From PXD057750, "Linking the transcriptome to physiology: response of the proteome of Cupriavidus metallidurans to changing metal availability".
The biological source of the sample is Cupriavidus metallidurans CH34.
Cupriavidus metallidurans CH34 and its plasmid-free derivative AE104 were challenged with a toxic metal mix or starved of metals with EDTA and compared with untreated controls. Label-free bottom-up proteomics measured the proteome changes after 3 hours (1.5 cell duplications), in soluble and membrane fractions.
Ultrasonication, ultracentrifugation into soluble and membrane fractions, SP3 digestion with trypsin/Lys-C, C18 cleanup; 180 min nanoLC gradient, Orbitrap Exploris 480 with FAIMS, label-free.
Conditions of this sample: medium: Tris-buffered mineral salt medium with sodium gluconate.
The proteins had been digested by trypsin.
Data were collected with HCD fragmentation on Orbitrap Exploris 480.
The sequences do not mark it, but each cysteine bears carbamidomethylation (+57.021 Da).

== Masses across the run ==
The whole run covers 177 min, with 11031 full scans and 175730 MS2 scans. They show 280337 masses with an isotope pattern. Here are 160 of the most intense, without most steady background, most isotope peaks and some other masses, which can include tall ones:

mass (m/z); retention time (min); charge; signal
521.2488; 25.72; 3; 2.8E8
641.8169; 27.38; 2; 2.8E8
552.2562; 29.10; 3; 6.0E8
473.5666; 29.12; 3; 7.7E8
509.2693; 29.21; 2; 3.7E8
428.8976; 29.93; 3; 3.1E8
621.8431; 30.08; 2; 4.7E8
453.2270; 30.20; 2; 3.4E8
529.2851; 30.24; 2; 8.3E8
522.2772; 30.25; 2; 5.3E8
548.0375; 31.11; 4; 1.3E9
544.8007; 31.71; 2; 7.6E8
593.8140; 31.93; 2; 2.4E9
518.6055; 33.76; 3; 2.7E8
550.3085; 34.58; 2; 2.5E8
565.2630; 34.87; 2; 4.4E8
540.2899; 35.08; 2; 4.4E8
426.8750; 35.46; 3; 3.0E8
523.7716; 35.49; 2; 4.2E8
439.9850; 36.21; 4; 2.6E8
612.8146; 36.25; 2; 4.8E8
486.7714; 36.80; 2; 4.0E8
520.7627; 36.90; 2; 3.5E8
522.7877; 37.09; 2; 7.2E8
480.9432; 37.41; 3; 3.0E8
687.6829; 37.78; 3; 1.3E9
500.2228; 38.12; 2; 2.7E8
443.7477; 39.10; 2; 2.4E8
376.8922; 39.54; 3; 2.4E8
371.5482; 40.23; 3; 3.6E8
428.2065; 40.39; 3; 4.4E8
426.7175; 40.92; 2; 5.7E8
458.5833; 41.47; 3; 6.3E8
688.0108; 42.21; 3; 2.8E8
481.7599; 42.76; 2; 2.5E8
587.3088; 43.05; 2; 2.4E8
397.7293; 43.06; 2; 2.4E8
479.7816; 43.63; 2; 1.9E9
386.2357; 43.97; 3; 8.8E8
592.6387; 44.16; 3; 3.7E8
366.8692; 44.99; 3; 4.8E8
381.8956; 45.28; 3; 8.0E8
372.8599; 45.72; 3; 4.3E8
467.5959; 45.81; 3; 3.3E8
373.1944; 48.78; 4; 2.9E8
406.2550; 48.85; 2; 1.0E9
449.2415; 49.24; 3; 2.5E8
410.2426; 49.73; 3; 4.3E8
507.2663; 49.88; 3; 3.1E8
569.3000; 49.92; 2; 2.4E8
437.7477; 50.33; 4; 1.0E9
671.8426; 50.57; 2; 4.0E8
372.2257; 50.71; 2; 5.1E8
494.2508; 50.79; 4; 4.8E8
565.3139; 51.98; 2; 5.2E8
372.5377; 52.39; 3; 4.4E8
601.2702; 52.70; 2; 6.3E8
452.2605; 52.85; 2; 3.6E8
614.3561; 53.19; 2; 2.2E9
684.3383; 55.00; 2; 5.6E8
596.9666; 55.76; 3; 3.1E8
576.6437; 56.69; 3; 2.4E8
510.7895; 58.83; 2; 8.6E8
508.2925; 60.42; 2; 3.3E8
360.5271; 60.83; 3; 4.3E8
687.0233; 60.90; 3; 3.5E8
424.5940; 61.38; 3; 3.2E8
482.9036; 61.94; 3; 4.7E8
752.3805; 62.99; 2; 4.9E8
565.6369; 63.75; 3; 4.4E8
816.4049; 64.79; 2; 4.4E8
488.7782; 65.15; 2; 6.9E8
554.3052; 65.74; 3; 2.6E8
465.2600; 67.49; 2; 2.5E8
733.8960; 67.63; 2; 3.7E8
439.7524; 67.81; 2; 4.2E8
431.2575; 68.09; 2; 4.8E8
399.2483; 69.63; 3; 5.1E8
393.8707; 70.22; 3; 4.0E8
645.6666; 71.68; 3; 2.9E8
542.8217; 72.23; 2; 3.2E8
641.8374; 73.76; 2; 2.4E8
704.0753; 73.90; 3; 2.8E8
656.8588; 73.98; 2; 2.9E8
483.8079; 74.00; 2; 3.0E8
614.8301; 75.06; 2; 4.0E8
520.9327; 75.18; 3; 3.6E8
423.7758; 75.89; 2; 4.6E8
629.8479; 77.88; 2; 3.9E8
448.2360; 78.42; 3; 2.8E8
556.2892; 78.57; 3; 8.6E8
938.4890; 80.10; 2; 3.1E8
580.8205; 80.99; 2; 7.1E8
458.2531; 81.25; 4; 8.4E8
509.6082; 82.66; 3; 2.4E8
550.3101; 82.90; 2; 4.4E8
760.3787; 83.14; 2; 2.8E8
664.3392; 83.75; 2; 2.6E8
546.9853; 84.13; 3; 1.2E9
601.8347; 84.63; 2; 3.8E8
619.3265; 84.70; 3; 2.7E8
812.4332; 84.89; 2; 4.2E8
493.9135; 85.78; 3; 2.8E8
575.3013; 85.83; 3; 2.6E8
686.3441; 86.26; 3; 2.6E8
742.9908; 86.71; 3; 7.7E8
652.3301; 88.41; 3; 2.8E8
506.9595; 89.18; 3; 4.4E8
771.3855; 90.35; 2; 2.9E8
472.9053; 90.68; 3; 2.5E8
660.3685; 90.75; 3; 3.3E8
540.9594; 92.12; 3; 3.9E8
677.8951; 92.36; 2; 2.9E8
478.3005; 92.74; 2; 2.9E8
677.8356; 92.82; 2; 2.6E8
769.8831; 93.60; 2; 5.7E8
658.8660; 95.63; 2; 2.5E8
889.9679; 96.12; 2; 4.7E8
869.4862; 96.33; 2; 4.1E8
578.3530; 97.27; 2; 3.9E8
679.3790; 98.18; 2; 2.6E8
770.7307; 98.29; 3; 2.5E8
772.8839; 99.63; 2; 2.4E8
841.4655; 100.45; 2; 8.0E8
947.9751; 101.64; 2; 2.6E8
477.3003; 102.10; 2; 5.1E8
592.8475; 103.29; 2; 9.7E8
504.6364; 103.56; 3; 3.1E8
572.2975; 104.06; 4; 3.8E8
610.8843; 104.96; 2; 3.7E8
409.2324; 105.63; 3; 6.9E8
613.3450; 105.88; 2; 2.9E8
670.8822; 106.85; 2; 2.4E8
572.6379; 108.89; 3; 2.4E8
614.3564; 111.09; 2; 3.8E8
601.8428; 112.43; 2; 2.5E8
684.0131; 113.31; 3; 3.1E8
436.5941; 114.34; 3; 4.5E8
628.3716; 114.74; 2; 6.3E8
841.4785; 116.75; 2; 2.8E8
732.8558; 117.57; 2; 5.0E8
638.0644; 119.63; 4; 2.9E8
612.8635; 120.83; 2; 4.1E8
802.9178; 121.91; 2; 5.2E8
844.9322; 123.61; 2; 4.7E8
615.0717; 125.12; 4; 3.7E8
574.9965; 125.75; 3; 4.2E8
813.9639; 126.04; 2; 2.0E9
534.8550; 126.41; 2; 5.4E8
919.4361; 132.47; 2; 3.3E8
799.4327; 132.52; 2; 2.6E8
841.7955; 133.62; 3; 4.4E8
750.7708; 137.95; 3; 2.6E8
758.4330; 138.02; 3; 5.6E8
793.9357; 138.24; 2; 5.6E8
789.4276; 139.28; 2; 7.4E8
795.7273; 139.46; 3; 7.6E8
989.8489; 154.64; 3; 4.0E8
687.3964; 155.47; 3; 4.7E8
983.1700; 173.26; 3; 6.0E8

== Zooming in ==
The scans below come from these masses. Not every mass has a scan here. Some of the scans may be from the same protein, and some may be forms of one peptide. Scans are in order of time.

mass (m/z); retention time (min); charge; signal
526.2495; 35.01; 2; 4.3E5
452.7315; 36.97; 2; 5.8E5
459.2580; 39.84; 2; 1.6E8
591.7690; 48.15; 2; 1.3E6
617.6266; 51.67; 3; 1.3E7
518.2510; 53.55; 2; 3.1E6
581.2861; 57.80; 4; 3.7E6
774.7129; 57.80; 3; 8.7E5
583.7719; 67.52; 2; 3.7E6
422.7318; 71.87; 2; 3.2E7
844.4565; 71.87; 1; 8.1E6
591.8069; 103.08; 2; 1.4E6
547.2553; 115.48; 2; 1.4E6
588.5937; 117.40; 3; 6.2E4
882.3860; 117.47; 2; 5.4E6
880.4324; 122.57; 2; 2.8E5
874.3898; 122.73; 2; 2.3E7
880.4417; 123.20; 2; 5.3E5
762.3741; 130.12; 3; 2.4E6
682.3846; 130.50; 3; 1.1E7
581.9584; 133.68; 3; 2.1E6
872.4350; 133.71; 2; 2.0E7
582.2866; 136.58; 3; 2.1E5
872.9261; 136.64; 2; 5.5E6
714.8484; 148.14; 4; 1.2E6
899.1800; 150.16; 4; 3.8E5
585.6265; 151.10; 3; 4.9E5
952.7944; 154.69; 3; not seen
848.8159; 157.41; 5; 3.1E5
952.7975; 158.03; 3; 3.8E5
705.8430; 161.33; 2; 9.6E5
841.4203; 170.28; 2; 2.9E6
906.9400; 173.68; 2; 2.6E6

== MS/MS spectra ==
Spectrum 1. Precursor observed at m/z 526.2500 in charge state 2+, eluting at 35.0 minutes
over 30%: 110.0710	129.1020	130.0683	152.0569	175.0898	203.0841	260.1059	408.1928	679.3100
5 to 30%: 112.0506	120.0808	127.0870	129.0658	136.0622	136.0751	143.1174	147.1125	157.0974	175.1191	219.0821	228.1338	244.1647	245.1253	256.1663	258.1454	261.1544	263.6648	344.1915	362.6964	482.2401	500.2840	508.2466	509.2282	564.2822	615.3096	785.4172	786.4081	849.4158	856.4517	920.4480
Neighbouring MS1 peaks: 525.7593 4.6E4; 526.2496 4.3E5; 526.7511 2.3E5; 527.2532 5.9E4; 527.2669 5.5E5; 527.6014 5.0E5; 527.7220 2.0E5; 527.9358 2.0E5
Top hit: MAGLDGVM[+15.9949]NK (0.99)
Protein: Glutamine synthetase (glnA, Q1LLN5)
Interpreted peaks: 129.1020 -> y1-H2O, 147.1125 -> y1, 175.0898 -> a2, 203.0841 -> b2, 260.1059 -> b3, 261.1544 -> y2, 344.1915 -> y3-CH4SO, 408.1928 -> y3, 500.2840 -> y5-CH4SO, 564.2822 -> y5, 615.3096 -> y6-CH4SO, 679.3100 -> y6, 785.4172 -> y8-CH4SO, 849.4158 -> y8, 856.4517 -> y9-CH4SO, 920.4480 -> y9

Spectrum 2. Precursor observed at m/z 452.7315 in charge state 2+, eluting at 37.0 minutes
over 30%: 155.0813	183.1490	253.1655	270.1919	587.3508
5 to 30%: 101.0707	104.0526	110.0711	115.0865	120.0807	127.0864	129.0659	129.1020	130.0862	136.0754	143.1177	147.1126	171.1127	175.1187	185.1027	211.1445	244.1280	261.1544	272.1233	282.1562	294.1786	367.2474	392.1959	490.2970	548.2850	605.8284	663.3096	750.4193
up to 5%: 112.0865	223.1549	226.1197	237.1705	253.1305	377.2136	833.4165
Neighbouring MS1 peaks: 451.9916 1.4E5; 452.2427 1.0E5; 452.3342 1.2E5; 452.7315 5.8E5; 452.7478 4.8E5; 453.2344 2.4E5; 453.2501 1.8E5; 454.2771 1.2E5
Top hit: AGLDGVMNK (0.99)
Protein: Glutamine synthetase (glnA, Q1LLN5)
Interpreted peaks: 101.0707 -> a2, 104.0526 -> imm. M, 129.0659 -> b2, 129.1020 -> y1-H2O, 130.0862 -> y1-NH3, 147.1126 -> y1, 244.1280 -> y2-NH3, 261.1544 -> y2, 392.1959 -> y3, 548.2850 -> y5, 663.3096 -> y6, 833.4165 -> y8

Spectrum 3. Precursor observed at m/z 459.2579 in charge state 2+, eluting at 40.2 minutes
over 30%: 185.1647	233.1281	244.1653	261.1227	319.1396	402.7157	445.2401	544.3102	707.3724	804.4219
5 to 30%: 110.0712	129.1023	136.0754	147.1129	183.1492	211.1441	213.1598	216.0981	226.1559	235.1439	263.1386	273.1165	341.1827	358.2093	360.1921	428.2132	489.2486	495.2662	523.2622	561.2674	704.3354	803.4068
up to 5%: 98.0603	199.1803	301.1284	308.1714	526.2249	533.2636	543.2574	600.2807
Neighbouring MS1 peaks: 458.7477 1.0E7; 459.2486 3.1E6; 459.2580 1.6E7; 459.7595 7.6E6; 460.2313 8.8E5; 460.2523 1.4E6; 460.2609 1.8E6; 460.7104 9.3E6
Top hit: IPYVSNPK (0.99)
Protein: Glutamine synthetase (glnA, Q1LLN5)
Interpreted peaks: 129.1023 -> y1-H2O, 136.0754 -> imm. Y, 147.1129 -> y1, 183.1492 -> a2, 211.1441 -> b2, 226.1559 -> y2-H2O, 233.1281 -> PY-CO internal, 235.1439 -> YV-CO internal, 244.1653 -> y2, 261.1227 -> PY internal, 263.1386 -> YV internal, 341.1827 -> y3-NH3, 358.2093 -> y3, 360.1921 -> PYV internal, 402.7157 -> y7++, 428.2132 -> y4-NH3, 445.2401 -> y4, 544.3102 -> y5, 561.2674 -> PYVSN internal, 707.3724 -> y6, 804.4219 -> y7

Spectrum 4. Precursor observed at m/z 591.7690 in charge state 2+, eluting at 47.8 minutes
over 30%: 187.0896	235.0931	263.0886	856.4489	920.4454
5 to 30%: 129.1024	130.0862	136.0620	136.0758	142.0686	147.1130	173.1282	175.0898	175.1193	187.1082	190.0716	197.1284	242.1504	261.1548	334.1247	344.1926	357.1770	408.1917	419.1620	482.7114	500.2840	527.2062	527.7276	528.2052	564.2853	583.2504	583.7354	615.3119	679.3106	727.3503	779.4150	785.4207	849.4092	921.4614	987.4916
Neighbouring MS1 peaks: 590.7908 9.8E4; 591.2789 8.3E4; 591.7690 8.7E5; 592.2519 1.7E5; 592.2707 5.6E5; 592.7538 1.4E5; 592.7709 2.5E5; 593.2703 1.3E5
Against scan 1, the neutral mass is about 131.04 Da heavier. Shared peaks include that scan's y1, y2, y3, y5, y6, y8 and y9. Shifted by that mass: scan 1's b2 to 334.1247 (b3 here).
Top hit: MMAGLDGVM[+15.9949]NK (0.99)
Protein: Glutamine synthetase (glnA, Q1LLN5)
Interpreted peaks: 129.1024 -> y1-H2O, 130.0862 -> y1-NH3, 147.1130 -> y1, 235.0931 -> a2, 242.1504 -> AGL internal, 261.1548 -> y2, 263.0886 -> b2, 334.1247 -> b3, 344.1926 -> y3-CH4SO, 357.1770 -> AGLD internal, 408.1917 -> y3, 419.1620 -> DGVM[+15.9949] internal, 500.2840 -> y5-CH4SO, 564.2853 -> y5, 583.2504 -> precursor-NH3++, 615.3119 -> y6-CH4SO, 679.3106 -> y6, 785.4207 -> y8-CH4SO, 849.4092 -> y8, 856.4489 -> y9-CH4SO, 920.4454 -> y9, 987.4916 -> y10-CH4SO

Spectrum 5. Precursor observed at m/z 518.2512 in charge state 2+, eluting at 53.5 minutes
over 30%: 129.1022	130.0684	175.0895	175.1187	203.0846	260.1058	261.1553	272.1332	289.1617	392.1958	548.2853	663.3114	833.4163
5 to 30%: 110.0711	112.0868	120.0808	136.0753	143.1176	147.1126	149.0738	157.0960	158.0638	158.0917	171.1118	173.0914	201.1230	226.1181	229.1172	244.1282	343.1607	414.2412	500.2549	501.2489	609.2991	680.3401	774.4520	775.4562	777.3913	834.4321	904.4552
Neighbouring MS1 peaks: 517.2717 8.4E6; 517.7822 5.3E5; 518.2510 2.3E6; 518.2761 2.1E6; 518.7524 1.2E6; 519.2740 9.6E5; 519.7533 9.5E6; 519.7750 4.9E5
Compared with scan 1, this peptide measures about 16.00 Da lighter. Shared peaks include scan 1's b2, b3, y1 and y2. Shifted by that mass: that scan's y3 to 392.1958, y5 to 548.2853, y6 to 663.3114, y8 to 833.4163, y9 to 904.4552.
Top hit: MAGLDGVMNK (0.99)
Protein: Glutamine synthetase (glnA, Q1LLN5)
Interpreted peaks: 129.1022 -> y1-H2O, 143.1176 -> GL-CO internal, 147.1126 -> y1, 157.0960 -> GV internal, 171.1118 -> GL internal, 175.0895 -> a2, 201.1230 -> LD-CO internal, 203.0846 -> b2, 229.1172 -> LD internal, 244.1282 -> y2-NH3, 260.1058 -> b3, 261.1553 -> y2, 343.1607 -> GLDG internal, 392.1958 -> y3, 548.2853 -> y5, 663.3114 -> y6, 833.4163 -> y8, 904.4552 -> y9

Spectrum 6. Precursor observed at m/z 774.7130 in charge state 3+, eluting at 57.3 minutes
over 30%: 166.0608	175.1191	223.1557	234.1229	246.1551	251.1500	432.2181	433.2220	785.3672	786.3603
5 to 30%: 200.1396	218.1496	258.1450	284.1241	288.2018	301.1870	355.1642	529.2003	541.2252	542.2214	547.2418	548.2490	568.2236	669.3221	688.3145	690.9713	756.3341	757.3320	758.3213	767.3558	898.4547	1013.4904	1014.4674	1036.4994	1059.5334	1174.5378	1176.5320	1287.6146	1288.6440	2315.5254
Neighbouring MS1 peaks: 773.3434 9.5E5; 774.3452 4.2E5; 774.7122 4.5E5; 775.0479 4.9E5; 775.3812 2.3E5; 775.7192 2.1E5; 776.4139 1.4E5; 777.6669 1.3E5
Top hit: IHPGEAADKNLYDLPPEEDAK (0.90)
Protein: Glutamine synthetase (glnA, Q1LLN5)
Interpreted peaks: 200.1396 -> y2-H2O, 218.1496 -> y2, 223.1557 -> a2, 251.1500 -> b2, 284.1241 -> PGE internal, 541.2252 -> PGEAAD internal, 568.2236 -> PPEED internal, 688.3145 -> y6, 767.3558 -> y7-H2O, 785.3672 -> y7, 898.4547 -> y8, 1013.4904 -> y9, 1036.4994 -> y19++, 1176.5320 -> y10

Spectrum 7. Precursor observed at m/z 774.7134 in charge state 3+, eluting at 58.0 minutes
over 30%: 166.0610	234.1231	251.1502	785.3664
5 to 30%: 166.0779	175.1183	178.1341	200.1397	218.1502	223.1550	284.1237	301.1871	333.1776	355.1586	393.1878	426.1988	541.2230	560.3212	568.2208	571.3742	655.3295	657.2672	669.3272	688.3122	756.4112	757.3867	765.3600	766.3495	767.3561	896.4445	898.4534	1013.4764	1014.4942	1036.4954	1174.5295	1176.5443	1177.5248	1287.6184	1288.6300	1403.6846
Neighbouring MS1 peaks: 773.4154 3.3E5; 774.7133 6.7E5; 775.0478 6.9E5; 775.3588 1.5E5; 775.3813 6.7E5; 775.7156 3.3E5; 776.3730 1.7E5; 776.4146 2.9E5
The same precursor as scan 6. Shared peaks include that scan's b2, y2, y6, y7, y8, y9, y10 and y19++.
Top hit: IHPGEAADKNLYDLPPEEDAK (0.90)
Protein: Glutamine synthetase (glnA, Q1LLN5)
Interpreted peaks: 200.1397 -> y2-H2O, 218.1502 -> y2, 223.1550 -> a2, 251.1502 -> b2, 284.1237 -> PGE internal, 333.1776 -> y3, 355.1586 -> PGEA internal, 393.1878 -> y7++, 426.1988 -> PGEAA internal, 541.2230 -> PGEAAD internal, 655.3295 -> b12++, 688.3122 -> y6, 757.3867 -> y13-H2O++, 767.3561 -> y7-H2O, 785.3664 -> y7, 898.4534 -> y8, 1013.4764 -> y9, 1036.4954 -> y19++, 1176.5443 -> y10

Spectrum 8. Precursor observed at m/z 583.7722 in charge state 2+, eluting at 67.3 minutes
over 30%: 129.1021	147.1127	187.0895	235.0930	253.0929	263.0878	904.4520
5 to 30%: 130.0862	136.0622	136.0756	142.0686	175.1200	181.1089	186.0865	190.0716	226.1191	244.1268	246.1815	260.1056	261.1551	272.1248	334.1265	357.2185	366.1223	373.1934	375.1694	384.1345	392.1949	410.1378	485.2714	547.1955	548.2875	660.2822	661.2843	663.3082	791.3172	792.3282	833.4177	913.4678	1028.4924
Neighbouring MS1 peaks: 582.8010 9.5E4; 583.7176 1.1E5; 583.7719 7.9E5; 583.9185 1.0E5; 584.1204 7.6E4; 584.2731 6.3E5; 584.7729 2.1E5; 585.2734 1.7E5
Relative to scan 4, the neutral mass is about 15.99 Da lighter. Shared peaks include that scan's b2, b3, y1 and y2. Moved by the same mass: that scan's y3 to 392.1949, y5 to 548.2875, y6 to 663.3082, y8 to 833.4177, y9 to 904.4520.
Top hit: MMAGLDGVMNK (0.99)
Protein: Glutamine synthetase (glnA, Q1LLN5)
Interpreted peaks: 129.1021 -> y1-H2O, 130.0862 -> y1-NH3, 147.1127 -> y1, 235.0930 -> a2, 244.1268 -> y2-NH3, 260.1056 -> MAG internal, 261.1551 -> y2, 263.0878 -> b2, 272.1248 -> DGV internal, 334.1265 -> b3, 375.1694 -> y3-NH3, 392.1949 -> y3, 548.2875 -> y5, 663.3082 -> y6, 833.4177 -> y8, 904.4520 -> y9

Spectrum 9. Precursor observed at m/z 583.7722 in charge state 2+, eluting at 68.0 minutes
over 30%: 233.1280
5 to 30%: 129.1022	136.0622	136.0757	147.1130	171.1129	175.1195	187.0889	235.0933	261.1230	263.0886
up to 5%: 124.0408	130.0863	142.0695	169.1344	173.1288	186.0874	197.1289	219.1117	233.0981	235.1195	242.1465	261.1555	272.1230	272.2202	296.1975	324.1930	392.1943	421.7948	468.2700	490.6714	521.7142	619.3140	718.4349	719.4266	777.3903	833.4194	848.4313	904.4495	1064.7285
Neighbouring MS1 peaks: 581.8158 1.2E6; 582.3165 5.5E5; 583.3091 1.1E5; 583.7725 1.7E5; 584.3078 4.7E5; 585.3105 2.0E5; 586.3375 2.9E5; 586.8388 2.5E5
Same precursor as scan 8. Shared peaks include that scan's b2, y1, y2, y3, y8 and y9.
Top hit: MMAGLDGVMNK (0.85); alternatively anything else (0.15)
Protein: Glutamine synthetase (glnA, Q1LLN5)
Interpreted peaks: 129.1022 -> y1-H2O, 130.0863 -> y1-NH3, 147.1130 -> y1, 235.0933 -> a2, 261.1555 -> y2, 263.0886 -> b2, 392.1943 -> y3, 833.4194 -> y8, 904.4495 -> y9

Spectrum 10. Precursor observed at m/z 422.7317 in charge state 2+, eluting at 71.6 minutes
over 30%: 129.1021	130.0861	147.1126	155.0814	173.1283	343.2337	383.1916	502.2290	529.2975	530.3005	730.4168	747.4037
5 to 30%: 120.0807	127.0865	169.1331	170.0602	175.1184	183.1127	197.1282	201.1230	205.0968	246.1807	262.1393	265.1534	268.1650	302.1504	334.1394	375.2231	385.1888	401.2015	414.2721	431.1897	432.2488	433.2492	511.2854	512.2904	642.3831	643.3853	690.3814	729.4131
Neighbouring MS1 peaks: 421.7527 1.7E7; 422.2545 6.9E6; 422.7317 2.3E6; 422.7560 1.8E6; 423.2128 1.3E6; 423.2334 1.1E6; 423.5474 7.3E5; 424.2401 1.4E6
Top hit: PGFEAPVK (0.99)
Protein: Glutamine synthetase (glnA, Q1LLN5)
Interpreted peaks: 120.0807 -> imm. F, 127.0865 -> a2, 129.1021 -> y1-H2O, 130.0861 -> y1-NH3, 147.1126 -> y1, 155.0814 -> b2, 169.1331 -> PV-CO internal, 197.1282 -> PV internal, 205.0968 -> GF internal, 246.1807 -> y2, 268.1650 -> APV internal, 302.1504 -> b3, 334.1394 -> GFE internal, 343.2337 -> y3, 414.2721 -> y4, 431.1897 -> b4, 502.2290 -> b5, 690.3814 -> y6, 747.4037 -> y7

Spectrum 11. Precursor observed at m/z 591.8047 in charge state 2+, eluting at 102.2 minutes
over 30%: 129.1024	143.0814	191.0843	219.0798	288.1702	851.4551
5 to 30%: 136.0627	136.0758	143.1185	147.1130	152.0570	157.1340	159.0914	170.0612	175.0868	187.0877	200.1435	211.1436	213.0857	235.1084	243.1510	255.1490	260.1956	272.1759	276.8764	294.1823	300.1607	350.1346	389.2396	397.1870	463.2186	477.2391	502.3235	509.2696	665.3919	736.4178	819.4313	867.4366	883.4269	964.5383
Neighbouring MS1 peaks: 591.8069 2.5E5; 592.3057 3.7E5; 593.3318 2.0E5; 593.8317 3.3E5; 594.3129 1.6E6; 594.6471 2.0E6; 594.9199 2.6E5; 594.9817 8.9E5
Top hit: SMLDAYIELK (0.99)
Protein: Glutamine synthetase (glnA, Q1LLN5)
Interpreted peaks: 129.1024 -> y1-H2O, 136.0758 -> imm. Y, 147.1130 -> y1, 191.0843 -> a2, 219.0798 -> b2, 260.1956 -> y2, 350.1346 -> DAY internal, 389.2396 -> y3, 463.2186 -> LDAY internal, 502.3235 -> y4, 665.3919 -> y5, 736.4178 -> y6, 851.4551 -> y7, 964.5383 -> y8

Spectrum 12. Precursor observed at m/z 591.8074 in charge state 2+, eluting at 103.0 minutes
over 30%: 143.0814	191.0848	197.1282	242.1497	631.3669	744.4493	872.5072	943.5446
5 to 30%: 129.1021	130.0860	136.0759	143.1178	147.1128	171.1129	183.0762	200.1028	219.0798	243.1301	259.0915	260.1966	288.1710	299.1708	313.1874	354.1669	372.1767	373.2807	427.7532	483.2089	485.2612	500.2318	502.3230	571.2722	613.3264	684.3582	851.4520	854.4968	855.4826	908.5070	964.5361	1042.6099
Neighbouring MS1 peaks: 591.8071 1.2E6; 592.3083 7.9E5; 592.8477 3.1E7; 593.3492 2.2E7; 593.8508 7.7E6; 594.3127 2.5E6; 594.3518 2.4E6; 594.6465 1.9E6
Same precursor as scan 11. The peaks in common include scan 11's b2, y1, y2, y4, y7 and y8.
Top hit: SMLDAYIELK (0.99)
Protein: Glutamine synthetase (glnA, Q1LLN5)
Interpreted peaks: 129.1021 -> y1-H2O, 130.0860 -> y1-NH3, 136.0759 -> imm. Y, 147.1128 -> y1, 191.0848 -> a2, 219.0798 -> b2, 260.1966 -> y2, 502.3230 -> y4, 851.4520 -> y7, 964.5361 -> y8

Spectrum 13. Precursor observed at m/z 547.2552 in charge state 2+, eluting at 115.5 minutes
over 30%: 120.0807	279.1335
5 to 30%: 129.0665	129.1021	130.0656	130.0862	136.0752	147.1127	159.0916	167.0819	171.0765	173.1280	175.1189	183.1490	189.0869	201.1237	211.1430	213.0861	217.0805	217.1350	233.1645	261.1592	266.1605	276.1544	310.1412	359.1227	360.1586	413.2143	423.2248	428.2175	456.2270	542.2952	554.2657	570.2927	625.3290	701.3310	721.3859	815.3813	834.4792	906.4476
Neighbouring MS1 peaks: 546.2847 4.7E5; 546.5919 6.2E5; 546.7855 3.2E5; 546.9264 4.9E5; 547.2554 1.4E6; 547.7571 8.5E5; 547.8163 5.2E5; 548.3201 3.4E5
Top hit: FPDPLMNPY (0.95)
Protein: Glutamine synthetase (glnA, Q1LLN5)
Interpreted peaks: 120.0807 -> imm. F, 136.0752 -> imm. Y, 217.1350 -> a2, 279.1335 -> y2, 310.1412 -> PDP internal, 360.1586 -> b3, 423.2248 -> PDPL internal, 456.2270 -> PLMN internal, 542.2952 -> a5, 554.2657 -> PDPLM internal, 570.2927 -> b5, 701.3310 -> b6, 815.3813 -> b7

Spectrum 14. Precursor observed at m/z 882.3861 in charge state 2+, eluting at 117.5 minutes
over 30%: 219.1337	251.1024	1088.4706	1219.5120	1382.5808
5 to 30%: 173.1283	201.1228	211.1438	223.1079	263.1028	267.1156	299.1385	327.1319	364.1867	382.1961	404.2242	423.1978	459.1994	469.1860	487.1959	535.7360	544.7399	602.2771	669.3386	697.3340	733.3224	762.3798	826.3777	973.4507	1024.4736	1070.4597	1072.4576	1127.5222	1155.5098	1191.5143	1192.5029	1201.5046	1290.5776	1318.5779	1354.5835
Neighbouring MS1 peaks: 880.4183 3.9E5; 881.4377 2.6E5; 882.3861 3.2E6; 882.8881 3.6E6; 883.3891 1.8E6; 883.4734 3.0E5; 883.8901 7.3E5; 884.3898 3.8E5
Top hit: M[+15.9949]TTHPIEFDMYYSL (0.99)
Protein: Glutamine synthetase (glnA, Q1LLN5)
Interpreted peaks: 201.1228 -> y2-H2O, 211.1438 -> PI internal, 219.1337 -> y2, 223.1079 -> YS-CO internal, 251.1024 -> YS internal, 263.1028 -> FD internal, 299.1385 -> YY-CO internal, 327.1319 -> YY internal, 364.1867 -> y3-H2O, 382.1961 -> y3, 423.1978 -> b4-CH4SO, 459.1994 -> a4, 469.1860 -> b4-H2O, 487.1959 -> b4, 535.7360 -> b9-H2O++, 544.7399 -> b9++, 669.3386 -> a6, 697.3340 -> b6, 733.3224 -> PIEFDM internal, 762.3798 -> b7-CH4SO, 826.3777 -> b7, 973.4507 -> b8, 1024.4736 -> b9-CH4SO, 1070.4597 -> b9-H2O, 1088.4706 -> b9, 1155.5098 -> b10-CH4SO, 1191.5143 -> a10, 1201.5046 -> b10-H2O, 1219.5120 -> b10, 1318.5779 -> b11-CH4SO, 1354.5835 -> a11, 1382.5808 -> b11

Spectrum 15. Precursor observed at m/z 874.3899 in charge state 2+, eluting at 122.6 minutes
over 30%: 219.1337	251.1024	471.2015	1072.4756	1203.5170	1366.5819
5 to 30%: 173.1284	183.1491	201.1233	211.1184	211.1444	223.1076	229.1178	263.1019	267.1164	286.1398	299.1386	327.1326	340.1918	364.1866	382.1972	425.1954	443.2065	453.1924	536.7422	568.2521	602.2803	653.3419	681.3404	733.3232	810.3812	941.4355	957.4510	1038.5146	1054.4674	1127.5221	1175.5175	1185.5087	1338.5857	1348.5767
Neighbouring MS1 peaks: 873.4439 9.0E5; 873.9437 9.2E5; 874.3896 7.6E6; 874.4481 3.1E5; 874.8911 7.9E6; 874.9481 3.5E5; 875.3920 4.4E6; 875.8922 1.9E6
Against scan 14, the neutral mass is about 15.99 Da lighter. Recurring here: scan 14's y2 and y3. Shifted by that mass: scan 14's b4 to 471.2015, b6 to 681.3404, b7 to 810.3812, b8 to 957.4510, b9 to 1072.4756.
Top hit: MTTHPIEFDMYYSL (0.99)
Protein: Glutamine synthetase (glnA, Q1LLN5)
Interpreted peaks: 183.1491 -> PI-CO internal, 201.1233 -> y2-H2O, 211.1444 -> PI internal, 219.1337 -> y2, 223.1076 -> YS-CO internal, 251.1024 -> YS internal, 263.1019 -> FD internal, 299.1386 -> YY-CO internal, 327.1326 -> YY internal, 364.1866 -> y3-H2O, 382.1972 -> y3, 443.2065 -> a4, 453.1924 -> b4-H2O, 471.2015 -> b4, 536.7422 -> b9++, 568.2521 -> b5, 602.2803 -> PIEFD internal, 653.3419 -> a6, 681.3404 -> b6, 733.3232 -> PIEFDM internal, 810.3812 -> b7, 957.4510 -> b8, 1054.4674 -> b9-H2O, 1072.4756 -> b9, 1175.5175 -> a10, 1185.5087 -> b10-H2O, 1203.5170 -> b10, 1338.5857 -> a11, 1348.5767 -> b11-H2O, 1366.5819 -> b11

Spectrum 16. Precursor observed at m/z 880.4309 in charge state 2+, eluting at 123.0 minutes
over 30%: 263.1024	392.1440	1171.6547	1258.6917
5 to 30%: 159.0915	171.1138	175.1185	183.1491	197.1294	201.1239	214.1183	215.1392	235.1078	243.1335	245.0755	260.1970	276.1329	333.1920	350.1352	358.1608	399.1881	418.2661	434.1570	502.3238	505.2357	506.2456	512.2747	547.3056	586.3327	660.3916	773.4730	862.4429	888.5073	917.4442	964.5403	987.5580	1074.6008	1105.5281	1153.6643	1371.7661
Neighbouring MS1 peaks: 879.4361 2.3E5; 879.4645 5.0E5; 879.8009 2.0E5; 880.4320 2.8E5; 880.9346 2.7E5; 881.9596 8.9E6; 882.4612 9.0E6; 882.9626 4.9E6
Compared with scan 12, the neutral mass is about 577.25 Da heavier. Recurring here: that scan's y2, y4 and y8.
Top hit: GGVFSNSM[+15.9949]LDAYIELK (0.90)
Protein: Glutamine synthetase (glnA, Q1LLN5)
Interpreted peaks: 214.1183 -> b3, 260.1970 -> y2, 502.3238 -> y4, 964.5403 -> y8

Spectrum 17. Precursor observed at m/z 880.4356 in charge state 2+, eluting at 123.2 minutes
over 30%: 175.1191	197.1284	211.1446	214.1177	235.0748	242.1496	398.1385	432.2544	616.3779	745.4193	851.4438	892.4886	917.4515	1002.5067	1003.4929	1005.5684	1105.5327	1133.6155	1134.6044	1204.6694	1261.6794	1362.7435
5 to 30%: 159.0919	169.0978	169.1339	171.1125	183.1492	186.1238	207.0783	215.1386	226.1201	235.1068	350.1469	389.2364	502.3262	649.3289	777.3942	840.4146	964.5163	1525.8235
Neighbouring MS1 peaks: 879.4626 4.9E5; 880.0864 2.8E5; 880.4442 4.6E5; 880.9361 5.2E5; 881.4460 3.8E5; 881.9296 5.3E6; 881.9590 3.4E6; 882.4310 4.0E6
Against scan 12, this peptide measures about 577.26 Da heavier. Recurring here: scan 12's y4, y7 and y8.
Top hit: GGVFSNSM[+15.9949]LDAYIELK (0.90)
Protein: Glutamine synthetase (glnA, Q1LLN5)
Interpreted peaks: 186.1238 -> a3, 214.1177 -> b3, 389.2364 -> y3, 502.3262 -> y4, 851.4438 -> y7, 964.5163 -> y8

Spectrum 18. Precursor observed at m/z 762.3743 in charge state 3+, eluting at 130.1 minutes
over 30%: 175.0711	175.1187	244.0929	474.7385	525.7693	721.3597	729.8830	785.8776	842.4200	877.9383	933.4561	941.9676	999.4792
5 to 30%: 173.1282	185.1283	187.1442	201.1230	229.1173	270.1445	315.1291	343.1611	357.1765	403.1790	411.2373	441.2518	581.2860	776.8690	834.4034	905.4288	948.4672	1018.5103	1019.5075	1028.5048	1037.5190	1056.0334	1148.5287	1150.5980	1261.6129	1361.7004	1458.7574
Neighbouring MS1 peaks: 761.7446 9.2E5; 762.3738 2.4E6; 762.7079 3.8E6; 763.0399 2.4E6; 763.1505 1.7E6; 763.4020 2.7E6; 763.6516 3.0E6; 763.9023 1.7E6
Top hit: SSLDQALEYLDNDREFLTR (0.99)
Protein: Glutamine synthetase (glnA, Q1LLN5)
Interpreted peaks: 173.1282 -> SL-CO internal, 175.0711 -> b2, 175.1187 -> y1, 185.1283 -> AL internal, 201.1230 -> SL internal, 229.1173 -> LD internal, 244.0929 -> DQ internal, 270.1445 -> b3-H2O, 315.1291 -> DQA internal, 343.1611 -> LDN internal, 357.1765 -> LDQ internal, 403.1790 -> b4, 411.2373 -> y6++, 525.7693 -> y8++, 721.3597 -> y11++, 776.8690 -> y12-H2O++, 785.8776 -> y12++, 842.4200 -> y13++, 877.9383 -> y14++, 933.4561 -> y15-NH3++, 941.9676 -> y15++, 999.4792 -> y16++, 1148.5287 -> y9-NH3, 1261.6129 -> y10-NH3

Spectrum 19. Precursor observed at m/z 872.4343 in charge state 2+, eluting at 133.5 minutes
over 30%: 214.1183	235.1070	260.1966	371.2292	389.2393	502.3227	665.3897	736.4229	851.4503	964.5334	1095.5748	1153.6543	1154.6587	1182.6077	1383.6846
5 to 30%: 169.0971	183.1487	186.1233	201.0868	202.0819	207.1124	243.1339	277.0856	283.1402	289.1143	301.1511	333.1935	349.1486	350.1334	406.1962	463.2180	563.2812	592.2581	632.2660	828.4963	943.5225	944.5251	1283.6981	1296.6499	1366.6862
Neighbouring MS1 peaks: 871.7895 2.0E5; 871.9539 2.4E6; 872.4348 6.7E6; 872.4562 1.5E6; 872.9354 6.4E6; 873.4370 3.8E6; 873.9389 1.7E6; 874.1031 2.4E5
Against scan 16, this peptide measures about 15.99 Da lighter. Recurring here: that scan's b3, y2, y4 and y8.
Top hit: GGVFSNSMLDAYIELK (0.99)
Protein: Glutamine synthetase (glnA, Q1LLN5)
Interpreted peaks: 186.1233 -> a3, 202.0819 -> SN internal, 207.1124 -> FS-CO internal, 214.1183 -> b3, 235.1070 -> FS internal, 243.1339 -> IE internal, 260.1966 -> y2, 289.1143 -> SNS internal, 349.1486 -> FSN internal, 350.1334 -> DAY internal, 371.2292 -> y3-H2O, 389.2393 -> y3, 406.1962 -> YIE internal, 463.2180 -> LDAY internal, 502.3227 -> y4, 632.2660 -> b7-NH3, 665.3897 -> y5, 736.4229 -> y6, 851.4503 -> y7, 964.5334 -> y8, 1095.5748 -> y9, 1182.6077 -> y10, 1296.6499 -> y11, 1383.6846 -> y12

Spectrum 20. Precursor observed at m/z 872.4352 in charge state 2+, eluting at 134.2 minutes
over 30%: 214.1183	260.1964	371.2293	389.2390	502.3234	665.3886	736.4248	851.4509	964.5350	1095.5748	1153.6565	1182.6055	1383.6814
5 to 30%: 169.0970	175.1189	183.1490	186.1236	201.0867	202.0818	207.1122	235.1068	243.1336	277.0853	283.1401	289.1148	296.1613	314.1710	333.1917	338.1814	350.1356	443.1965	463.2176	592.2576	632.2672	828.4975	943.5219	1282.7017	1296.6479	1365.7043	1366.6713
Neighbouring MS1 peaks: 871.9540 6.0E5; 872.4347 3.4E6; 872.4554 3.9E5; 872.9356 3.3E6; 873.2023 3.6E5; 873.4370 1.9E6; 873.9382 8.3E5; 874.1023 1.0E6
Same precursor as scan 19. Shared peaks include scan 19's y5, y6, y7, y8, y9, y10, y11 and y12.
Top hit: GGVFSNSMLDAYIELK (0.99)
Protein: Glutamine synthetase (glnA, Q1LLN5)
Interpreted peaks: 186.1236 -> a3, 202.0818 -> SN internal, 207.1122 -> FS-CO internal, 214.1183 -> b3, 235.1068 -> FS internal, 243.1336 -> IE internal, 260.1964 -> y2, 289.1148 -> SNS internal, 350.1356 -> DAY internal, 371.2293 -> y3-H2O, 389.2390 -> y3, 463.2176 -> LDAY internal, 502.3234 -> y4, 632.2672 -> b7-NH3, 665.3886 -> y5, 736.4248 -> y6, 851.4509 -> y7, 964.5350 -> y8, 1095.5748 -> y9, 1182.6055 -> y10, 1296.6479 -> y11, 1383.6814 -> y12

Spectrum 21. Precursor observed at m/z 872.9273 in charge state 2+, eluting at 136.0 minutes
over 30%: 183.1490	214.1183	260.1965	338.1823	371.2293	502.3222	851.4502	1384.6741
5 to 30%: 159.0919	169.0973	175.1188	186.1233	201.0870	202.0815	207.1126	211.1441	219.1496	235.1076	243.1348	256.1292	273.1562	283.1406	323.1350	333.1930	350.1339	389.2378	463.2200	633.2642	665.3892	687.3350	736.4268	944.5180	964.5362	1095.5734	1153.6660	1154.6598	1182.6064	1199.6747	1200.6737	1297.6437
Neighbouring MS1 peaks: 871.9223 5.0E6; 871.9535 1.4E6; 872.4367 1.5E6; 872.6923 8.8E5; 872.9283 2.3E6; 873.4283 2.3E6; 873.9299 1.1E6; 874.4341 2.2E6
Compared with scan 20, this peptide measures about 0.98 Da heavier. Shared peaks include scan 20's y3, y4, y5, y6, y7, y8, y9 and y10. Shifted by that mass: that scan's y11 to 1297.6437, y12 to 1384.6741.
Top hit: GGVFSN[+0.9840]SMLDAYIELK (0.99)
Protein: Glutamine synthetase (glnA, Q1LLN5)
Interpreted peaks: 186.1233 -> a3, 207.1126 -> FS-CO internal, 214.1183 -> b3, 235.1076 -> FS internal, 243.1348 -> IE internal, 260.1965 -> y2, 350.1339 -> FSN[+0.9840] internal, 371.2293 -> y3-H2O, 389.2378 -> y3, 463.2200 -> LDAY internal, 502.3222 -> y4, 665.3892 -> y5, 736.4268 -> y6, 851.4502 -> y7, 964.5362 -> y8, 1095.5734 -> y9, 1182.6064 -> y10, 1297.6437 -> y11, 1384.6741 -> y12

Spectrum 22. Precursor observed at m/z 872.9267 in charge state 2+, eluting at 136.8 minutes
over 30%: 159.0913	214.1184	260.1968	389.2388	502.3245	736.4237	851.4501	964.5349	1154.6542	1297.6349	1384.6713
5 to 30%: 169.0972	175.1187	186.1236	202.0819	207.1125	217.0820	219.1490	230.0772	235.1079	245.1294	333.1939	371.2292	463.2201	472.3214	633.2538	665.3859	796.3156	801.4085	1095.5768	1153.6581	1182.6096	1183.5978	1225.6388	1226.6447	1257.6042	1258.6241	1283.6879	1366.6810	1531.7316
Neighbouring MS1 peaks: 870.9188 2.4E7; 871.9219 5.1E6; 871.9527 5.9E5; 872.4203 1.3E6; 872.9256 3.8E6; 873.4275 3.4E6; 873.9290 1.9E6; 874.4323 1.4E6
The same precursor as scan 21. Shared peaks include scan 21's y5, y6, y7, y8, y9, y10, y11 and y12.
Top hit: GGVFSN[+0.9840]SMLDAYIELK (0.95)
Protein: Glutamine synthetase (glnA, Q1LLN5)
Interpreted peaks: 186.1236 -> a3, 207.1125 -> FS-CO internal, 214.1184 -> b3, 235.1079 -> FS internal, 245.1294 -> ML internal, 260.1968 -> y2, 371.2292 -> y3-H2O, 389.2388 -> y3, 463.2201 -> LDAY internal, 502.3245 -> y4, 633.2538 -> b7-NH3, 665.3859 -> y5, 736.4237 -> y6, 851.4501 -> y7, 964.5349 -> y8, 1095.5768 -> y9, 1182.6096 -> y10, 1297.6349 -> y11, 1384.6713 -> y12, 1531.7316 -> y13

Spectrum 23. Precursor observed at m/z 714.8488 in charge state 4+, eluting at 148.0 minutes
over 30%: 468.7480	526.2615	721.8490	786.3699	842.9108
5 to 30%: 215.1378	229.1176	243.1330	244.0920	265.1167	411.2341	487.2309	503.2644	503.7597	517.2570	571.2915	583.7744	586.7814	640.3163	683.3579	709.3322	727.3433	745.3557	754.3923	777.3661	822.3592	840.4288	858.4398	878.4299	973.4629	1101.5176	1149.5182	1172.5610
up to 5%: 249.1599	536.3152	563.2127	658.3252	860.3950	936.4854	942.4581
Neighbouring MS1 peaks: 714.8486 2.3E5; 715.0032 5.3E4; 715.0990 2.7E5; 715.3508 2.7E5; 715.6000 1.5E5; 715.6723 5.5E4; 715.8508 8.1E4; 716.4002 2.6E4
Top hit: IPTVCSSLDQALEYLDN[+0.9840]DREFLTR (0.80); alternatively PITVCSSLDQALEYLDN[+0.9840]DREFLTR (0.20)
Two adjacent residues could be the other way round.
Protein: Glutamine synthetase (glnA, Q1LLN5), if the peptide is right
Interpreted peaks under the best match: 215.1378 -> LT internal, 229.1176 -> LD internal, 243.1330 -> LE internal, 244.0920 -> DQ internal, 411.2341 -> y6++, 468.7480 -> y7++, 517.2570 -> y8-H2O++, 526.2615 -> y8++, 536.3152 -> y4, 571.2915 -> b5, 583.7744 -> y9++, 640.3163 -> y10++, 658.3252 -> b6, 721.8490 -> y11++, 727.3433 -> b7-H2O, 745.3557 -> b7, 777.3661 -> y12-H2O++, 786.3699 -> y12++, 840.4288 -> b8-H2O, 842.9108 -> y13++, 858.4398 -> b8, 878.4299 -> y14++, 936.4854 -> y7, 942.4581 -> y15++, 973.4629 -> b9, 1101.5176 -> b10, 1149.5182 -> y9-NH3, 1172.5610 -> b11

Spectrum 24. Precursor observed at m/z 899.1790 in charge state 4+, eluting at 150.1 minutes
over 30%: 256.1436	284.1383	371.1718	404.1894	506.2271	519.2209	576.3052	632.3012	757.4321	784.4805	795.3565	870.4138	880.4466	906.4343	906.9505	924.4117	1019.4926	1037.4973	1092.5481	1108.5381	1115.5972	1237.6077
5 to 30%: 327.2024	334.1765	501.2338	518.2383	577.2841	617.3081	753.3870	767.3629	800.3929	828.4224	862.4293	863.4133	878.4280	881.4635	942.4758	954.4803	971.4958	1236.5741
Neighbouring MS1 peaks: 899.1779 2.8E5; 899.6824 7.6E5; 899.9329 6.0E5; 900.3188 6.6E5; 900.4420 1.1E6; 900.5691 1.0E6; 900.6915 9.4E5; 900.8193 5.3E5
Top hit: NLYDLPPEEDAKIPTVCSSLDQALEYLDNDR (0.90)
Protein: Glutamine synthetase (glnA, Q1LLN5)
Interpreted peaks: 404.1894 -> y3, 506.2271 -> b4, 519.2209 -> y4, 632.3012 -> y5, 767.3629 -> y13-H2O++, 795.3565 -> y6, 924.4117 -> y7, 942.4758 -> b8, 1019.4926 -> y8-H2O, 1037.4973 -> y8, 1108.5381 -> y9, 1236.5741 -> y10

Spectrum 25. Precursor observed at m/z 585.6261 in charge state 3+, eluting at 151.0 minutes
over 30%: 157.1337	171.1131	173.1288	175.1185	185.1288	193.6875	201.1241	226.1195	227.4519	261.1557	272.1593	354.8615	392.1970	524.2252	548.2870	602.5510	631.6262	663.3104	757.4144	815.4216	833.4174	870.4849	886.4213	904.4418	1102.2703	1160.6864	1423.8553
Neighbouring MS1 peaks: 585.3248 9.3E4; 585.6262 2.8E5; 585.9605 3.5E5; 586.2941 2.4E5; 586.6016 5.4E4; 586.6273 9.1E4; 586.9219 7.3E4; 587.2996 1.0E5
Against scan 8, this peptide measures about 588.33 Da heavier. The peaks in common include that scan's y2, y3, y5, y6 and y8.
Top hit: LGFSALMMAGLDGVMNK (0.90)
Protein: Glutamine synthetase (glnA, Q1LLN5)
Interpreted peaks: 171.1131 -> b2, 261.1557 -> y2, 272.1593 -> SAL internal, 392.1970 -> y3, 548.2870 -> y5, 663.3104 -> y6, 833.4174 -> y8

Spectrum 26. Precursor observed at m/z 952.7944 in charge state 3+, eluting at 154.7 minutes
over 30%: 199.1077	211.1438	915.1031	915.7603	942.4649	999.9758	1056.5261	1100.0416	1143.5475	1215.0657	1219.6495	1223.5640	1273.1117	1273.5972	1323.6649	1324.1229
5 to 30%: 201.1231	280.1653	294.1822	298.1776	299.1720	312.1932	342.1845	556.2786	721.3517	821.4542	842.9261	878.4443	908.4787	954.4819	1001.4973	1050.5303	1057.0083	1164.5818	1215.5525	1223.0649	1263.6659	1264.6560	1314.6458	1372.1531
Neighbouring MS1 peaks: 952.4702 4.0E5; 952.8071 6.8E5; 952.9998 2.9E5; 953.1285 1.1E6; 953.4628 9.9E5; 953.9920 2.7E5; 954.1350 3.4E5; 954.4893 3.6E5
Top hit: IPTVCSSLDQALEYLDN[+0.9840]DREFLTR (0.50); alternatively IPTVCSSLDQ[+0.9840]ALEYLDNDREFLTR (0.30); alternatively anything else (0.20)
Same sequence; the site is what is uncertain.
Protein: Glutamine synthetase (glnA, Q1LLN5), if the peptide is right
Interpreted peaks under the best match: 199.1077 -> PT internal, 201.1231 -> TV internal, 211.1438 -> b2, 280.1653 -> PTV-H2O internal, 294.1822 -> b3-H2O, 298.1776 -> PTV internal, 312.1932 -> b3, 821.4542 -> y6, 842.9261 -> y13++, 878.4443 -> y14++, 915.1031 -> y23+++, 942.4649 -> y15++, 999.9758 -> y16++, 1056.5261 -> y17++, 1100.0416 -> y18++, 1143.5475 -> y19++, 1215.0657 -> y20-NH3++, 1223.5640 -> y20++, 1273.1117 -> y21++, 1372.1531 -> y23++

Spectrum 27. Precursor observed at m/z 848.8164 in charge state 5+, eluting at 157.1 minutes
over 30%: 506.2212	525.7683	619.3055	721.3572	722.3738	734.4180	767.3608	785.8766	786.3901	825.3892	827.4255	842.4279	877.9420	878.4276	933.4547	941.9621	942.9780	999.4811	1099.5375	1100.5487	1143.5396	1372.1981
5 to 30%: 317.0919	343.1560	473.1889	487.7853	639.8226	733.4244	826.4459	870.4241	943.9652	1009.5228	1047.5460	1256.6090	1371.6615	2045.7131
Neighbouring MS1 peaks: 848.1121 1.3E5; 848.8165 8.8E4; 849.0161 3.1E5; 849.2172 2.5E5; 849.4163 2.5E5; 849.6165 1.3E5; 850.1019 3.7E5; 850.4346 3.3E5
Compared with scan 18, the neutral mass is about 1954.94 Da heavier. Shared peaks include scan 18's y8++, y11++, y12++, y13++, y14++, y15++ and y16++.
Top hit: NLYDLPPEEDAKIPTVCSSLDQALEYLDNDREFLTR (0.90)
Protein: Glutamine synthetase (glnA, Q1LLN5)
Interpreted peaks: 506.2212 -> b4, 525.7683 -> y8++, 619.3055 -> b5, 639.8226 -> y10++, 721.3572 -> y11++, 785.8766 -> y12++, 842.4279 -> y13++, 877.9420 -> y14++, 933.4547 -> y15-NH3++, 941.9621 -> y15++, 999.4811 -> y16++, 1099.5375 -> y18++, 1371.6615 -> y23++

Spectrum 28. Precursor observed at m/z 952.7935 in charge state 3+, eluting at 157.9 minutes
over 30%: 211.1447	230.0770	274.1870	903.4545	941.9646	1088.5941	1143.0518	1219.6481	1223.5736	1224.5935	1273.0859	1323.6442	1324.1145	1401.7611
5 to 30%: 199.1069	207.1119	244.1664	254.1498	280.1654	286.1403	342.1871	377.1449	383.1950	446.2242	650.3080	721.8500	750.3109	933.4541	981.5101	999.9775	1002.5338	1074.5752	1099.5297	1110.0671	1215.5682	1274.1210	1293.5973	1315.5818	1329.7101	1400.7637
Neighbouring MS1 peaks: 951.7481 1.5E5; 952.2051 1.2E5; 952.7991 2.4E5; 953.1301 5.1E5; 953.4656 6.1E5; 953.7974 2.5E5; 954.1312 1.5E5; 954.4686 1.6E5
Top hit: IPTVCSSLDQALEYLDN[+0.9840]DREFLTR (0.50); alternatively anything else (0.50)
Protein: Glutamine synthetase (glnA, Q1LLN5), if the peptide is right
Interpreted peaks: 211.1447 -> b2, 721.8500 -> y11++, 933.4541 -> y15-H2O++, 999.9775 -> y16++, 1223.5736 -> y20++, 1273.0859 -> y21++, 1323.6442 -> y22++

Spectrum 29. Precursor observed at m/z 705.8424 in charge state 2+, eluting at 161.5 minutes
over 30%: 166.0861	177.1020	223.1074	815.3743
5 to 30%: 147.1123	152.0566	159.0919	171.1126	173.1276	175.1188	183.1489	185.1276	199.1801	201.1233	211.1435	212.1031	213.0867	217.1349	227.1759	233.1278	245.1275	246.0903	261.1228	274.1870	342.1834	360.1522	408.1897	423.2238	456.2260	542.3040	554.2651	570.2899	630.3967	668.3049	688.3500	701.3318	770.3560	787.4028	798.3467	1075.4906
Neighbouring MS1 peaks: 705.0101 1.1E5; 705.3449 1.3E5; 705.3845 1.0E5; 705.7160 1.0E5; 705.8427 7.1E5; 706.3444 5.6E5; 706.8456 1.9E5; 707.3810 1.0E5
Relative to scan 13, the neutral mass is about 317.17 Da heavier. Recurring here: scan 13's b3, b5, b6 and b7.
Top hit: FPDPLMNPYLGF (0.99)
Protein: Glutamine synthetase (glnA, Q1LLN5)
Interpreted peaks: 166.0861 -> y1, 171.1126 -> LG internal, 183.1489 -> PL-CO internal, 211.1435 -> PL internal, 212.1031 -> NP internal, 213.0867 -> PD internal, 217.1349 -> a2, 223.1074 -> y2, 233.1278 -> PY-CO internal, 245.1275 -> b2, 246.0903 -> MN internal, 261.1228 -> PY internal, 342.1834 -> PLM internal, 360.1522 -> b3, 423.2238 -> PDPL internal, 456.2260 -> PLMN internal, 554.2651 -> PDPLM internal, 570.2899 -> b5, 668.3049 -> PDPLMN internal, 701.3318 -> b6, 798.3467 -> b7-NH3, 815.3743 -> b7, 1075.4906 -> b9

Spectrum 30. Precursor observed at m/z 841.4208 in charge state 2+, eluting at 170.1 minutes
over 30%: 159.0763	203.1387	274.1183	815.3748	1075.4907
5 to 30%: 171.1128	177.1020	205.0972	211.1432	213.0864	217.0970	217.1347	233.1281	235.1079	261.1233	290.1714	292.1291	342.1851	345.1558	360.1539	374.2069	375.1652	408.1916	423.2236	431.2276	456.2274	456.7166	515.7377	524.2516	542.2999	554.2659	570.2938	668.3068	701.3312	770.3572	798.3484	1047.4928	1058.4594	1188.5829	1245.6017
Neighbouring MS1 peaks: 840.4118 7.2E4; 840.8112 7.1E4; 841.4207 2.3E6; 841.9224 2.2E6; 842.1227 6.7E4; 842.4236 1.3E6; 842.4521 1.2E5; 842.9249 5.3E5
Relative to scan 29, the neutral mass is about 271.16 Da heavier. Recurring here: scan 29's b3, b5, b6, b7 and b9.
Top hit: FPDPLMNPYLGFSAL (0.98)
Protein: Glutamine synthetase (glnA, Q1LLN5)
Interpreted peaks: 159.0763 -> SA internal, 171.1128 -> LG internal, 177.1020 -> GF-CO internal, 203.1387 -> y2, 205.0972 -> GF internal, 211.1432 -> PL internal, 213.0864 -> PD internal, 217.0970 -> FS-H2O internal, 217.1347 -> a2, 233.1281 -> PY-CO internal, 235.1079 -> FS internal, 261.1233 -> PY internal, 274.1183 -> GFS-H2O internal, 290.1714 -> y3, 292.1291 -> GFS internal, 342.1851 -> PLM internal, 360.1539 -> b3, 374.2069 -> PYL internal, 375.1652 -> NPY internal, 423.2236 -> PDPL internal, 431.2276 -> PYLG internal, 456.2274 -> PLMN internal, 542.2999 -> a5, 554.2659 -> PDPLM internal, 570.2938 -> b5, 668.3068 -> PDPLMN internal, 701.3312 -> b6, 798.3484 -> b7-NH3, 815.3748 -> b7, 1047.4928 -> a9, 1058.4594 -> b9-NH3, 1075.4907 -> b9, 1188.5829 -> b10, 1245.6017 -> b11

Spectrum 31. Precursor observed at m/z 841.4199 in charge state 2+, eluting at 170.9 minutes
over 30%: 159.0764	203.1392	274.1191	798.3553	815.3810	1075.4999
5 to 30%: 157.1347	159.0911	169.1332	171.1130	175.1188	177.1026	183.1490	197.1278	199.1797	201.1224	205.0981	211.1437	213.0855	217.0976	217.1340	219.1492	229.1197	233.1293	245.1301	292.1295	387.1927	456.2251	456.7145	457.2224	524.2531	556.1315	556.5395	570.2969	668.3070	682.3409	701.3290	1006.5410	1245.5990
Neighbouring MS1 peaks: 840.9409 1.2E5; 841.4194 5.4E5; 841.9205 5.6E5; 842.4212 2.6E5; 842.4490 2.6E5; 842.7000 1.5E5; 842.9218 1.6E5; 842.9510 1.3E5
The same precursor as scan 30. Shared peaks include scan 30's b5, b6, b7, b9, b11 and y2.
Top hit: FPDPLMNPYLGFSAL (0.99)
Protein: Glutamine synthetase (glnA, Q1LLN5)
Interpreted peaks: 203.1392 -> y2, 217.1340 -> a2, 245.1301 -> b2, 274.1191 -> GFS-H2O internal, 292.1295 -> GFS internal, 570.2969 -> b5, 668.3070 -> PDPLMN internal, 701.3290 -> b6, 798.3553 -> b7-NH3, 815.3810 -> b7, 1075.4999 -> b9, 1245.5990 -> b11

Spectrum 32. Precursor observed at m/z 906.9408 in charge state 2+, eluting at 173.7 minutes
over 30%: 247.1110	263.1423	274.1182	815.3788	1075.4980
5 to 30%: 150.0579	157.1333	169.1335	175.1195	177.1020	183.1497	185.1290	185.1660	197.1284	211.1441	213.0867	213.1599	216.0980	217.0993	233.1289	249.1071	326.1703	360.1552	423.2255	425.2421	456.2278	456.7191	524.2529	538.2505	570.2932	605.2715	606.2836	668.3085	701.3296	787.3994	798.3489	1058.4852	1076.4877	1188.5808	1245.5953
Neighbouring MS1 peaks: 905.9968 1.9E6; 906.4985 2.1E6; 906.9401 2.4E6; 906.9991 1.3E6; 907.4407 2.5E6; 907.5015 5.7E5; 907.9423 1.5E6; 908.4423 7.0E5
Relative to scan 30, this peptide measures about 131.04 Da heavier. The peaks in common include scan 30's b3, b5, b6, b7, b9, b10 and b11.
Top hit: FPDPLMNPYLGFSALM (0.98)
Protein: Glutamine synthetase (glnA, Q1LLN5)
Interpreted peaks: 150.0579 -> y1, 263.1423 -> y2, 326.1703 -> DPL internal, 360.1552 -> b3, 423.2255 -> PDPL internal, 456.2278 -> PLMN internal, 570.2932 -> b5, 668.3085 -> PDPLMN internal, 701.3296 -> b6, 798.3489 -> b7-NH3, 815.3788 -> b7, 1075.4980 -> b9, 1188.5808 -> b10, 1245.5953 -> b11

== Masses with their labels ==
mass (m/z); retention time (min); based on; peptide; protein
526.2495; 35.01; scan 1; MAGLDGVM[+15.9949]NK; glnA
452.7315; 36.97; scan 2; AGLDGVMNK; glnA
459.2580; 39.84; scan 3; IPYVSNPK; glnA
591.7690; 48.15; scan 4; MMAGLDGVM[+15.9949]NK; glnA
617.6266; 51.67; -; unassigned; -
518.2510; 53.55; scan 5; MAGLDGVMNK; glnA
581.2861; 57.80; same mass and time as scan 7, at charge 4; IHPGEAADKNLYDLPPEEDAK; glnA
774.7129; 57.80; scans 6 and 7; IHPGEAADKNLYDLPPEEDAK; glnA
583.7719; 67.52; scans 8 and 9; MMAGLDGVMNK; glnA
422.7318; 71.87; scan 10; PGFEAPVK; glnA
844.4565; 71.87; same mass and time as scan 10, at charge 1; PGFEAPVK; glnA
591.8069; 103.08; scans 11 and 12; SMLDAYIELK; glnA
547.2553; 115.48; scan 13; FPDPLMNPY; glnA
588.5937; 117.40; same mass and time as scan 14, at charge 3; M[+15.9949]TTHPIEFDMYYSL; glnA
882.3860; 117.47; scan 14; M[+15.9949]TTHPIEFDMYYSL; glnA
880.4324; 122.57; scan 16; GGVFSNSM[+15.9949]LDAYIELK; glnA
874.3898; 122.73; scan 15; MTTHPIEFDMYYSL; glnA
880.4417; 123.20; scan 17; GGVFSNSM[+15.9949]LDAYIELK; glnA
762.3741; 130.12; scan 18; SSLDQALEYLDNDREFLTR; glnA
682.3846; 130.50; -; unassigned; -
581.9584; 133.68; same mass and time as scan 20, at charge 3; GGVFSNSMLDAYIELK; glnA
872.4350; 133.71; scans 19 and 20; GGVFSNSMLDAYIELK; glnA
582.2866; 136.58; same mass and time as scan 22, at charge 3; GGVFSN[+0.9840]SMLDAYIELK; glnA
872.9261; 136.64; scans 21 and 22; GGVFSN[+0.9840]SMLDAYIELK; glnA
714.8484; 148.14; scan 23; IPTVCSSLDQALEYLDN[+0.9840]DREFLTR (uncertain); glnA, if the peptide is right
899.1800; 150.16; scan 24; NLYDLPPEEDAKIPTVCSSLDQALEYLDNDR; glnA
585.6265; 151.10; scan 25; LGFSALMMAGLDGVMNK; glnA
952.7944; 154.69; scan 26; IPTVCSSLDQALEYLDN[+0.9840]DREFLTR (uncertain); glnA, if the peptide is right
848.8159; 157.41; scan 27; NLYDLPPEEDAKIPTVCSSLDQALEYLDNDREFLTR; glnA
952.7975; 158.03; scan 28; IPTVCSSLDQALEYLDN[+0.9840]DREFLTR (only a guess); glnA, if the peptide is right
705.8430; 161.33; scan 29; FPDPLMNPYLGF; glnA
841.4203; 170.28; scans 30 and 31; FPDPLMNPYLGFSAL; glnA
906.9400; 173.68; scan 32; FPDPLMNPYLGFSALM; glnA

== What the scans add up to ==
- Scans 1, 2, 3, 4, 5, 6, 7, 8, 9, 10, 11, 12, 13, 14, 15, 16, 17, 18, 19, 20, 21, 22, 24, 25, 27, 29, 30, 31 and 32: 17 peptides of Glutamine synthetase (glnA, Q1LLN5). These scans cover residues 327-334, 348-355, 363-449 and 458-471 of its 471 residues. Scans 23, 26 and 28 may belong here too.